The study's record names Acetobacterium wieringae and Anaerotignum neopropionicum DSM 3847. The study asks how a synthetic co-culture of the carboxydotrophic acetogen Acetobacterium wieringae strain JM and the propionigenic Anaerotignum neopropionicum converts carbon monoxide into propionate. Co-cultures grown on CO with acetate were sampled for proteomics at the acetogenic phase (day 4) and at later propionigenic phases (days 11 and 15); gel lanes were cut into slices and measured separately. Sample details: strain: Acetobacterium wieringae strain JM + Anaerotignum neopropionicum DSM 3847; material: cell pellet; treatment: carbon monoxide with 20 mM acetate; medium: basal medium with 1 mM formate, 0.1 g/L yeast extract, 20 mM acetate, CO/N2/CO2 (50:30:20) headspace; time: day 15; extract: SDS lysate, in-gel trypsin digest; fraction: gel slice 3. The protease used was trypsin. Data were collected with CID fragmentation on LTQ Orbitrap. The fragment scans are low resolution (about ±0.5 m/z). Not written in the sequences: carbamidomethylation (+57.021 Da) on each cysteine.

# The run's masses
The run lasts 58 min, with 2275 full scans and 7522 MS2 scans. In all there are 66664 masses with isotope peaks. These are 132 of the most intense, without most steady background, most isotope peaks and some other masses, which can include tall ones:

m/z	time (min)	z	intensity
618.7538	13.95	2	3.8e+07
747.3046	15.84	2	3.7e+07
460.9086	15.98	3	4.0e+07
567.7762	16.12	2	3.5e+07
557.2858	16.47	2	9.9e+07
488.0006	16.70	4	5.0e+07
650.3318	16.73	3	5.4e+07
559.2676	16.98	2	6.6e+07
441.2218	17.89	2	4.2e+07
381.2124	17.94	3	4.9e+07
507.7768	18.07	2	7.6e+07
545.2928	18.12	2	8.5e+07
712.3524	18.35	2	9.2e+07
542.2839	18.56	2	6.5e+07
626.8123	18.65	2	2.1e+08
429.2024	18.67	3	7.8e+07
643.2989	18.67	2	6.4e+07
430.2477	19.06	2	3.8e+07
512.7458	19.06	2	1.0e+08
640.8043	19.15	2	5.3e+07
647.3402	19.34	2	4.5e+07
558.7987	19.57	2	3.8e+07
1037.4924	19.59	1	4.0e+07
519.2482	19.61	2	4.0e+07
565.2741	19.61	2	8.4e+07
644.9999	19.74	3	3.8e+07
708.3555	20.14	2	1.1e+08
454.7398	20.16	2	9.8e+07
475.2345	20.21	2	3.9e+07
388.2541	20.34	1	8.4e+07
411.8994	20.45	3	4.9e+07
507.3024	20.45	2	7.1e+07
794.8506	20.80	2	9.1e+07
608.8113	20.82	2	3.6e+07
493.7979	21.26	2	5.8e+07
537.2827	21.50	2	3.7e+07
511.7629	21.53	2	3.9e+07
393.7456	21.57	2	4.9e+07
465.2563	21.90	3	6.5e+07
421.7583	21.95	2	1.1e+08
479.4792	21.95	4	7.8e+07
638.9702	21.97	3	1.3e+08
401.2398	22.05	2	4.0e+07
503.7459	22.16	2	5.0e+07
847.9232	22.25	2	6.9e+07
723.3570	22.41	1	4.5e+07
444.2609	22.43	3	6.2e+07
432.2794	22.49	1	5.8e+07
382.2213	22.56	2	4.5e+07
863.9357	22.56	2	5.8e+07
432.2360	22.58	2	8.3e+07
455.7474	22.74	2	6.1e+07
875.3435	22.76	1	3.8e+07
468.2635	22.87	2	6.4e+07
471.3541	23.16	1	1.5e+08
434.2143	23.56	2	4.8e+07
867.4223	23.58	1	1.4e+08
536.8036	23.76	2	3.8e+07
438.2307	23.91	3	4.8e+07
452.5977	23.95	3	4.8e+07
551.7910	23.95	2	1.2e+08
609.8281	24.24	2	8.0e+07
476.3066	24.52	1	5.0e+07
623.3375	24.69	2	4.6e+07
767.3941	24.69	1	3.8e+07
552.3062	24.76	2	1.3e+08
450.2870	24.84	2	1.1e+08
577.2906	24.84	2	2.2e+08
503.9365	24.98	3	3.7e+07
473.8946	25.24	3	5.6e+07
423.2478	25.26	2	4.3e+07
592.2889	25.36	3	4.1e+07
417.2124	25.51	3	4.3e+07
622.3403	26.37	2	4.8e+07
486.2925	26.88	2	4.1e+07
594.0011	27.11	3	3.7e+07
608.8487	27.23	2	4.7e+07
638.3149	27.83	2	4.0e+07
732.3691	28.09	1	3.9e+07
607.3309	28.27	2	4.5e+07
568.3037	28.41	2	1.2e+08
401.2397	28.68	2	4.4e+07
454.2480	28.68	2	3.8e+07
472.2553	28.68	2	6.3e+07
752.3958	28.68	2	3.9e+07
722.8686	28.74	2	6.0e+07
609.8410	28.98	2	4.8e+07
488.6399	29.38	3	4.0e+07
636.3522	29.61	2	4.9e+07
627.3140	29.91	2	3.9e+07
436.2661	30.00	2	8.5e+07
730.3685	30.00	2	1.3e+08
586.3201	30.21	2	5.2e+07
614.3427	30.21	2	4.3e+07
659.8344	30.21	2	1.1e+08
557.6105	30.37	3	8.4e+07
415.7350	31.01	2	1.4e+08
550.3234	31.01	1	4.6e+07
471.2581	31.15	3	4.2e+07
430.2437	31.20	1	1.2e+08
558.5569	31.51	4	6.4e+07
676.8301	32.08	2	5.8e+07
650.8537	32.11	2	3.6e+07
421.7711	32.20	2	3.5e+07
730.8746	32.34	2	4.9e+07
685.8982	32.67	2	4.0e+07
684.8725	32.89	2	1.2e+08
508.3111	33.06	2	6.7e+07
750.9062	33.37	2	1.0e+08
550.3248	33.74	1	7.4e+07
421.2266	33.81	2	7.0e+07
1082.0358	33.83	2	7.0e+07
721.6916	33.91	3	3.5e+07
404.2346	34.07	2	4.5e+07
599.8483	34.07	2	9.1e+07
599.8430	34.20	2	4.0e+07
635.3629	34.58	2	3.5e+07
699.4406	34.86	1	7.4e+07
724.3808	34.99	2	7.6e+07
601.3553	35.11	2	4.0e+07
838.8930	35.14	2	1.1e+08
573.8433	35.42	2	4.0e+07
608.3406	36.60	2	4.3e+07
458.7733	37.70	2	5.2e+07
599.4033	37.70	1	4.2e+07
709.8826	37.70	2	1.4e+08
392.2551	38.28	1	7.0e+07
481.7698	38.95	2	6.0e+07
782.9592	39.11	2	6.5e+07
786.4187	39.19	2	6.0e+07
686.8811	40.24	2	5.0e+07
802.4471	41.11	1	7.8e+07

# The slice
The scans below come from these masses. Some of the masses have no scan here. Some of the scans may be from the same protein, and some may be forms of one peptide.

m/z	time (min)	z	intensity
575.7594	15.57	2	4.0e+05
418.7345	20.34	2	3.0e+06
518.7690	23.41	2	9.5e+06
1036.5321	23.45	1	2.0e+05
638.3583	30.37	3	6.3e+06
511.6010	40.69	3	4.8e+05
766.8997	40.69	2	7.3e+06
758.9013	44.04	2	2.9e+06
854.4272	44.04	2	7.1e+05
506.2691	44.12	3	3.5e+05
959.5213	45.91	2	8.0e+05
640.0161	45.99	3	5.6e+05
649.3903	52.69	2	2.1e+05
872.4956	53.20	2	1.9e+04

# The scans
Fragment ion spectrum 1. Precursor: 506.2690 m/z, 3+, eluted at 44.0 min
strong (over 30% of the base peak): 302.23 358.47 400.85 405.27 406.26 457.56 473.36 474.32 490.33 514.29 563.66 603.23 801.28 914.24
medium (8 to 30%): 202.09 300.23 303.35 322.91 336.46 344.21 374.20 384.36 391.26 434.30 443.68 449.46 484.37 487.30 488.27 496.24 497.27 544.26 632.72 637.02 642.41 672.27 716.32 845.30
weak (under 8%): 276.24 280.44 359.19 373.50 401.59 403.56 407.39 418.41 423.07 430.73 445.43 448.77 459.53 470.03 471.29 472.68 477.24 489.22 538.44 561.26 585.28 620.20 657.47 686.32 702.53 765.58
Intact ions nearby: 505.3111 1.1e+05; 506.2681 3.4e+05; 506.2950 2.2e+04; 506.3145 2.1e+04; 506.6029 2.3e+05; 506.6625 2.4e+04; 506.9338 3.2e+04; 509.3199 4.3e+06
Candidate: MIADIQEILVDEK (confidence 0.99)
From: Hypoxanthine phosphoribosyltransferase (hpt, A0A5D0WL32, Acetobacterium wieringae)
Fragment assignments:
m/z 276.24: y2
m/z 302.23: y5²⁺
m/z 336.46: b6²⁺
m/z 358.47: y6²⁺
m/z 391.26: y3
m/z 423.07: y7²⁺
m/z 448.77: b8-H2O²⁺
m/z 457.56: b8²⁺
m/z 487.30: y8²⁺
m/z 490.33: y4
m/z 514.29: b9²⁺
m/z 544.26: b5
m/z 563.66: b10²⁺
m/z 585.28: y5-H2O
m/z 603.23: y5
m/z 637.02: y11²⁺
m/z 672.27: b6
m/z 716.32: y6
m/z 801.28: b7
m/z 845.30: y7
m/z 914.24: b8

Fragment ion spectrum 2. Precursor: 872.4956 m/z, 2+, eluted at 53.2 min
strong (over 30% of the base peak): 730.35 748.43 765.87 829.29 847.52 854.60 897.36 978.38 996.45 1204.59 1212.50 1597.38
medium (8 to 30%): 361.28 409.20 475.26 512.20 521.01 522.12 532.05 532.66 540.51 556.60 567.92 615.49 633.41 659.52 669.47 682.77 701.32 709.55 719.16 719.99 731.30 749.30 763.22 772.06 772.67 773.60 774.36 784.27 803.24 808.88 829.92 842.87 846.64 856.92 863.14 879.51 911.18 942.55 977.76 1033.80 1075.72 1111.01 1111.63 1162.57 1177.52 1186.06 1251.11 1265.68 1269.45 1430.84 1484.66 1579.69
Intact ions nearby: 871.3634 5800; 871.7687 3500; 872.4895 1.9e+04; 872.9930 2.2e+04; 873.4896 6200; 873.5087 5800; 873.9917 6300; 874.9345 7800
Candidate: SILLIEDIVDTGNTLK (confidence 0.99)
From: Hypoxanthine phosphoribosyltransferase (hpt, A0A5D0WL32, Acetobacterium wieringae)
Fragment assignments:
m/z 361.28: y3
m/z 409.20: b4-H2O
m/z 475.26: y4
m/z 540.51: b5
m/z 633.41: y6
m/z 659.52: y12²⁺
m/z 669.47: b6
m/z 730.35: y7-H2O
m/z 731.30: y7-H2O iso1
m/z 748.43: y7
m/z 749.30: y7 iso1
m/z 772.67: y14²⁺
m/z 784.27: b7
m/z 829.29: y15²⁺
m/z 847.52: y8
m/z 879.51: b8-H2O
m/z 897.36: b8
m/z 942.55: y9-H2O
m/z 996.45: b9
m/z 1075.72: y10
m/z 1111.63: b10
m/z 1204.59: y11
m/z 1212.50: b11
m/z 1430.84: y13
m/z 1484.66: b14

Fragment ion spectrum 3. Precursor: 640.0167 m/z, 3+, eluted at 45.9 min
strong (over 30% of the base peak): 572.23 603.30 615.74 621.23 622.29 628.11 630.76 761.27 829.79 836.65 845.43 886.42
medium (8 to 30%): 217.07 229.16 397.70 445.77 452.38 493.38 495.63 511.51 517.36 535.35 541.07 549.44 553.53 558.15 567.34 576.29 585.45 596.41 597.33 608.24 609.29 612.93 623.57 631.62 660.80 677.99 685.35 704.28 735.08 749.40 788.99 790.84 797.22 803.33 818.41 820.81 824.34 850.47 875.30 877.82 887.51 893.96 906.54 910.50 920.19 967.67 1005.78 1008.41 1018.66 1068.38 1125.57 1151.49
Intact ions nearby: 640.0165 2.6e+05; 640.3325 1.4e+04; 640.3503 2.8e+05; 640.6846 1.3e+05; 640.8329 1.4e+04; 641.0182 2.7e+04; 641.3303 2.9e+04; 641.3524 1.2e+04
Candidate: IDIGNGNIISATISM(ox)AAIK (confidence 0.90)
From: Molybdenum-pterin-binding protein (mopII, A0A1F2PF22, Acetobacterium wieringae)
Fragment assignments:
m/z 229.16: b2
m/z 549.44: y5
m/z 585.45: b12²⁺
m/z 685.35: b14²⁺
m/z 749.40: y7
m/z 788.99: y16²⁺
m/z 797.22: b8
m/z 829.79: b17²⁺
m/z 836.65: y17-H2O²⁺
m/z 845.43: y17²⁺
m/z 850.47: y8
m/z 886.42: b18²⁺
m/z 910.50: b9
m/z 1008.41: y10
m/z 1068.38: b11

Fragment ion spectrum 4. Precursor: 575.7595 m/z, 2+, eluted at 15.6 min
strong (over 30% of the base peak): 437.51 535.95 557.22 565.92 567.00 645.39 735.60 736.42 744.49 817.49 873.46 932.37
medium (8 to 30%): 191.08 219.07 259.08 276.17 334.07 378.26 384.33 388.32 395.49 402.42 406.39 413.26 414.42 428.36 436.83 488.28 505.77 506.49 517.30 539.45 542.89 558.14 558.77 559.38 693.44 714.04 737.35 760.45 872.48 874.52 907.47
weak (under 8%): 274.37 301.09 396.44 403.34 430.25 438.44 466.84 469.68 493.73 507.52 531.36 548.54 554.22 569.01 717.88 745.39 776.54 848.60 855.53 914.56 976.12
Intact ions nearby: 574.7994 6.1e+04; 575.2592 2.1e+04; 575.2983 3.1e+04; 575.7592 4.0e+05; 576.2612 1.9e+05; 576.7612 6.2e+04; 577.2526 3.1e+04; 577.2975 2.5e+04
Candidate: FADGDAGDQVR (confidence 0.99)
From: Orotidine 5'-phosphate decarboxylase (pyrF, A0A136WCW6, Anaerotignum neopropionicum)
Fragment assignments:
m/z 219.07: b2
m/z 274.37: y2
m/z 334.07: b3
m/z 384.33: y3-H2O
m/z 402.42: y3
m/z 403.34: y3 iso1
m/z 466.84: y9²⁺
m/z 488.28: b5-H2O
m/z 517.30: y4
m/z 567.00: precursor-H2O²⁺
m/z 645.39: y6
m/z 760.45: y7
m/z 817.49: y8
m/z 914.56: y9-H2O
m/z 932.37: y9

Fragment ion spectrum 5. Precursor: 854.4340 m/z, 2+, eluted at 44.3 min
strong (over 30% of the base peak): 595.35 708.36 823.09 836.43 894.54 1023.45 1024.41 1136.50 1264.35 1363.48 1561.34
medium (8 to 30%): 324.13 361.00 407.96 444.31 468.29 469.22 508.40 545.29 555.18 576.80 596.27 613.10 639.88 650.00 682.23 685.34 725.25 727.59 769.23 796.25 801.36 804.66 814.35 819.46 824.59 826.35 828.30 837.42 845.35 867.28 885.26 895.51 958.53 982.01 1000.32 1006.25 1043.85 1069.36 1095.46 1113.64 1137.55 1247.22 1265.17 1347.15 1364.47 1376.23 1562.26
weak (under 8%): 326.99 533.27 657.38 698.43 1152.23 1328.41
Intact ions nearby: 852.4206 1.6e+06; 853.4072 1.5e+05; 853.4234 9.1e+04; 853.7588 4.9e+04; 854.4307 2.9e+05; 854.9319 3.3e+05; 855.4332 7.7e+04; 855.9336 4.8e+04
Candidate: SSGIVQLEADLSM(ox)DVK (confidence 0.99)
From: Hypoxanthine phosphoribosyltransferase (hpt, A0A5D0WL32, Acetobacterium wieringae)
Fragment assignments:
m/z 326.99: b4-H2O
m/z 361.00: y3
m/z 444.31: b5
m/z 508.40: y4
m/z 555.18: b6-NH3
m/z 595.35: y5
m/z 596.27: y5 iso1
m/z 657.38: a7
m/z 682.23: y12²⁺
m/z 685.34: b7
m/z 708.36: y6
m/z 796.25: b8-H2O
m/z 814.35: b8
m/z 823.09: y7
m/z 845.35: precursor-H2O²⁺
m/z 867.28: b9-H2O
m/z 885.26: b9
m/z 894.54: y8
m/z 895.51: y8 iso1
m/z 1000.32: b10
m/z 1023.45: y9
m/z 1024.41: y9 iso1
m/z 1095.46: b11-H2O
m/z 1113.64: b11
m/z 1136.50: y10
m/z 1137.55: y10 iso1
m/z 1264.35: y11
m/z 1265.17: y11 iso1
m/z 1363.48: y12
m/z 1364.47: y12 iso1

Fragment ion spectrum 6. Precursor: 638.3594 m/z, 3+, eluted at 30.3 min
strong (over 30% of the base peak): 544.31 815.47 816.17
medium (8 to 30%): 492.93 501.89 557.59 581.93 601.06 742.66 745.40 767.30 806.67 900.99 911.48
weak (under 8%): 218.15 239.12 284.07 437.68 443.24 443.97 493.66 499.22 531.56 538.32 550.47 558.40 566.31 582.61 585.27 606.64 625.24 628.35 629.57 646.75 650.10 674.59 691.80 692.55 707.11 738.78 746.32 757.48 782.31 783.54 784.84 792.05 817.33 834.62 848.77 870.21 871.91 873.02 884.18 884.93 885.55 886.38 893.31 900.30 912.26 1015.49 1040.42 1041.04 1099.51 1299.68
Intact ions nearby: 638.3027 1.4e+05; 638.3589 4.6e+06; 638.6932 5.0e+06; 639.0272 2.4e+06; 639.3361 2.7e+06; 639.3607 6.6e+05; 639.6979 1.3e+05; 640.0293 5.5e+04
Candidate: unassigned

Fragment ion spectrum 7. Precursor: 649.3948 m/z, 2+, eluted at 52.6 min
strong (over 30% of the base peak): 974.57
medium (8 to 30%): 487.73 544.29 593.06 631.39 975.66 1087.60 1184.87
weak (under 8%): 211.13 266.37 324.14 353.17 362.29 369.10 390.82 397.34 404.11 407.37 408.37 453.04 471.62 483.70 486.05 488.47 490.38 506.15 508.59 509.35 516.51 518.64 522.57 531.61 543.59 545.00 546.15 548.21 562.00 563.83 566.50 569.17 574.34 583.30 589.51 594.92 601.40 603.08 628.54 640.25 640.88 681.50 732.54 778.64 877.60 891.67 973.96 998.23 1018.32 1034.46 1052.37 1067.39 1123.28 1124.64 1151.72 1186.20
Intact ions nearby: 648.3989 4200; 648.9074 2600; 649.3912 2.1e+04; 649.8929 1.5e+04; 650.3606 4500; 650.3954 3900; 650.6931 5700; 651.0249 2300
Candidate: IPIPLEIDFLK (confidence 0.95)
From: Hypoxanthine phosphoribosyltransferase (hpt, A0A5D0WL32, Acetobacterium wieringae)
Fragment assignments:
m/z 211.13: b2
m/z 324.14: b3
m/z 407.37: y3
m/z 487.73: y8²⁺
m/z 544.29: y9²⁺
m/z 593.06: y10²⁺
m/z 877.60: y7
m/z 891.67: b8
m/z 974.57: y8
m/z 975.66: y8 iso1
m/z 1087.60: y9
m/z 1151.72: b10
m/z 1184.87: y10

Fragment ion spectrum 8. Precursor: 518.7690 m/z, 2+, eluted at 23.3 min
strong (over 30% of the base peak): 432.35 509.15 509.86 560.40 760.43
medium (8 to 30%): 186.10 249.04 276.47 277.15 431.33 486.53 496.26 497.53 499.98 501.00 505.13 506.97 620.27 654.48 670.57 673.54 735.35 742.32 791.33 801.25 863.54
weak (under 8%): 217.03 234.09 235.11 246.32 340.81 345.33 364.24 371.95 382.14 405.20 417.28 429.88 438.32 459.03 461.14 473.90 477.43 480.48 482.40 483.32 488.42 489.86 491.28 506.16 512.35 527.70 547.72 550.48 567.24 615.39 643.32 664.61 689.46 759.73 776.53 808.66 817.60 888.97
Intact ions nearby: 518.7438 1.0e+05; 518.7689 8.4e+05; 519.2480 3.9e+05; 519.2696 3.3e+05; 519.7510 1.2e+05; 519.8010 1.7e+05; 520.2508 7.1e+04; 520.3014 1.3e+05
Candidate: FESLGAADVK (confidence 0.99)
From: Hypoxanthine phosphoribosyltransferase (hpt, A0A5D0WL32, Acetobacterium wieringae)
Fragment assignments:
m/z 246.32: y2
m/z 249.04: a2
m/z 277.15: b2
m/z 364.24: b3
m/z 432.35: y4
m/z 477.43: b4
m/z 509.86: precursor-H2O²⁺
m/z 560.40: y6
m/z 673.54: y7
m/z 760.43: y8
m/z 791.33: b8

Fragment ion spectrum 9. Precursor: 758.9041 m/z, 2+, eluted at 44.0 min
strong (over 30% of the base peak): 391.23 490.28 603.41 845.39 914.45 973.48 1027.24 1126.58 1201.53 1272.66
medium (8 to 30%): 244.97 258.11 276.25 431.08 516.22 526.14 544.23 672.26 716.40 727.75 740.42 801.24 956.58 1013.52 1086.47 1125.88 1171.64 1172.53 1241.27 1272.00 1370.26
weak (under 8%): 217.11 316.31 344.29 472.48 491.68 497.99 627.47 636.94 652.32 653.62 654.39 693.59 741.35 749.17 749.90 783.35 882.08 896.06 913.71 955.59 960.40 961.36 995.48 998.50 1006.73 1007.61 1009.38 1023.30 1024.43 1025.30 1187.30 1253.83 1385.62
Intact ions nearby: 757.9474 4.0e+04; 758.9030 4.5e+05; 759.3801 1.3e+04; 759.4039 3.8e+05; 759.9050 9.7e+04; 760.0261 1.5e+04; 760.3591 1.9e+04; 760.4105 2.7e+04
The same neutral mass as scan 1, in a different charge state and at about the same time. Shared peaks include scan 1's b8, y2, y3, y4, y5, y6, y7 and y11²⁺.
Candidate: MIADIQEILVDEK (confidence 0.99)
From: Hypoxanthine phosphoribosyltransferase (hpt, A0A5D0WL32, Acetobacterium wieringae)
Fragment assignments:
m/z 217.11: a2
m/z 244.97: b2
m/z 258.11: y2-H2O
m/z 276.25: y2
m/z 316.31: b3
m/z 391.23: y3
m/z 431.08: b4
m/z 490.28: y4
m/z 516.22: a5
m/z 526.14: b5-H2O
m/z 544.23: b5
m/z 603.41: y5
m/z 636.94: y11²⁺
m/z 654.39: b6-H2O
m/z 672.26: b6
m/z 693.59: y12²⁺
m/z 716.40: y6
m/z 749.90: precursor-H2O²⁺
m/z 783.35: b7-H2O
m/z 801.24: b7
m/z 845.39: y7
m/z 914.45: b8
m/z 955.59: y8-H2O
m/z 956.58: y8-NH3
m/z 973.48: y8
m/z 1009.38: b9-H2O
m/z 1027.24: b9
m/z 1086.47: y9
m/z 1126.58: b10
m/z 1201.53: y10
m/z 1272.66: y11
m/z 1385.62: y12

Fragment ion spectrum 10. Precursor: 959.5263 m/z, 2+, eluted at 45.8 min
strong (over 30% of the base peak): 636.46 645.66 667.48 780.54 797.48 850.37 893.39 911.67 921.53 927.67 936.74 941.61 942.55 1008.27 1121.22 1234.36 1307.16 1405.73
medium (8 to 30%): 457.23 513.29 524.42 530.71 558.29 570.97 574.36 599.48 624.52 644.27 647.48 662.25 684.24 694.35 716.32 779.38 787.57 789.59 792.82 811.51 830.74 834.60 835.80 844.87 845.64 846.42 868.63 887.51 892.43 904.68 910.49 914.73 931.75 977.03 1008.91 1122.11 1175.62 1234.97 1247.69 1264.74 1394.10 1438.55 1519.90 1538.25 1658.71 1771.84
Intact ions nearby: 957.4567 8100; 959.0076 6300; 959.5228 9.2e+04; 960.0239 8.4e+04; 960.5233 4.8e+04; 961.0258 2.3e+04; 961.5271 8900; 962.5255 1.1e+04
The same neutral mass as scan 3, in a different charge state and at about the same time. Recurring here: scan 3's b8, b9, y8, y10 and y17²⁺.
Candidate: IDIGNGNIISATISM(ox)AAIK (confidence 0.99)
From: Molybdenum-pterin-binding protein (mopII, A0A1F2PF22, Acetobacterium wieringae)
Fragment assignments:
m/z 513.29: b5
m/z 636.46: y6
m/z 684.24: b7
m/z 779.38: b8-H2O
m/z 797.48: b8
m/z 845.64: y17²⁺
m/z 850.37: y8
m/z 892.43: b9-H2O
m/z 893.39: b9-NH3
m/z 910.49: b9
m/z 921.53: y9
m/z 1008.27: y10
m/z 1121.22: y11
m/z 1122.11: y11 iso1
m/z 1234.36: y12
m/z 1264.74: b13-H2O
m/z 1405.73: y14
m/z 1519.90: y15
m/z 1658.71: b17
m/z 1771.84: b18

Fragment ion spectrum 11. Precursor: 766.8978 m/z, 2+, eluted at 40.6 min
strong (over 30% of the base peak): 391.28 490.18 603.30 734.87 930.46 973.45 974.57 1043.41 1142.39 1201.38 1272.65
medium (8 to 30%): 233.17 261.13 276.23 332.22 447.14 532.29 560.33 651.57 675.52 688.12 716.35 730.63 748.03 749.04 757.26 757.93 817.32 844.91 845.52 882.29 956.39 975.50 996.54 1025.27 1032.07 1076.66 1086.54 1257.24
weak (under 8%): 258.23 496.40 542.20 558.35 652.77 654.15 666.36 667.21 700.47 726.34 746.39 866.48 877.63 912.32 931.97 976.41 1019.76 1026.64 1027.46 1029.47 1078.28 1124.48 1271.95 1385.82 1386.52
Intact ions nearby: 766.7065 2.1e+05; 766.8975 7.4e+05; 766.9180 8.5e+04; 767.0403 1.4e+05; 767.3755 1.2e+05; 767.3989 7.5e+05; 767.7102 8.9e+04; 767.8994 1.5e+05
Relative to scan 9, this peptide measures about 15.99 Da heavier. Shared peaks include scan 9's y5, y6, y7, y8, y9, y10, y11 and y12. Moved by the same mass: that scan's b2 to 261.13, b3 to 332.22, b4 to 447.14, b5 to 560.33, b6 to 688.12.
Candidate: M(ox)IADIQEILVDEK (confidence 0.99)
From: Hypoxanthine phosphoribosyltransferase (hpt, A0A5D0WL32, Acetobacterium wieringae)
Fragment assignments:
m/z 233.17: a2
m/z 258.23: y2-H2O
m/z 261.13: b2
m/z 276.23: y2
m/z 332.22: b3
m/z 391.28: y3
m/z 447.14: b4
m/z 490.18: y4
m/z 532.29: a5
m/z 542.20: b5-H2O
m/z 560.33: b5
m/z 603.30: y5
m/z 688.12: b6
m/z 716.35: y6
m/z 757.93: precursor-H2O²⁺
m/z 817.32: b7
m/z 845.52: y7
m/z 912.32: b8-H2O
m/z 930.46: b8
m/z 956.39: y8-NH3
m/z 973.45: y8
m/z 974.57: y8 iso1
m/z 1026.64: b9-NH3
m/z 1027.46: b9-NH3 iso1
m/z 1043.41: b9
m/z 1086.54: y9
m/z 1124.48: b10-H2O
m/z 1142.39: b10
m/z 1201.38: y10
m/z 1272.65: y11
m/z 1385.82: y12
m/z 1386.52: b12

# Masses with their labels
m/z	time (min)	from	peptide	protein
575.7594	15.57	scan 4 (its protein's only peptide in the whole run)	FADGDAGDQVR	pyrF (rests on one peptide)
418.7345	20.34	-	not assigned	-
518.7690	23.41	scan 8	FESLGAADVK	hpt
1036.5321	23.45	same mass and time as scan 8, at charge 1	FESLGAADVK	hpt
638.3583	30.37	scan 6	not assigned	-
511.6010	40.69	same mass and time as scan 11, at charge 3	M(ox)IADIQEILVDEK	hpt
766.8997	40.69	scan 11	M(ox)IADIQEILVDEK	hpt
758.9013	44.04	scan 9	MIADIQEILVDEK	hpt
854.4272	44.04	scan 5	SSGIVQLEADLSM(ox)DVK	hpt
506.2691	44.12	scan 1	MIADIQEILVDEK	hpt
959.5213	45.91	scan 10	IDIGNGNIISATISM(ox)AAIK	mopII
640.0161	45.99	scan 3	IDIGNGNIISATISM(ox)AAIK	mopII
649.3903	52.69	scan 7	IPIPLEIDFLK	hpt
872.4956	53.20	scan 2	SILLIEDIVDTGNTLK	hpt

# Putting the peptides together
- Scans 1, 2, 5, 7, 8, 9 and 11: 5 peptides of Hypoxanthine phosphoribosyltransferase (hpt, A0A5D0WL32, Acetobacterium wieringae). These scans cover residues 1-13, 55-65, 75-90, 93-108 and 114-123 of its 178 residues.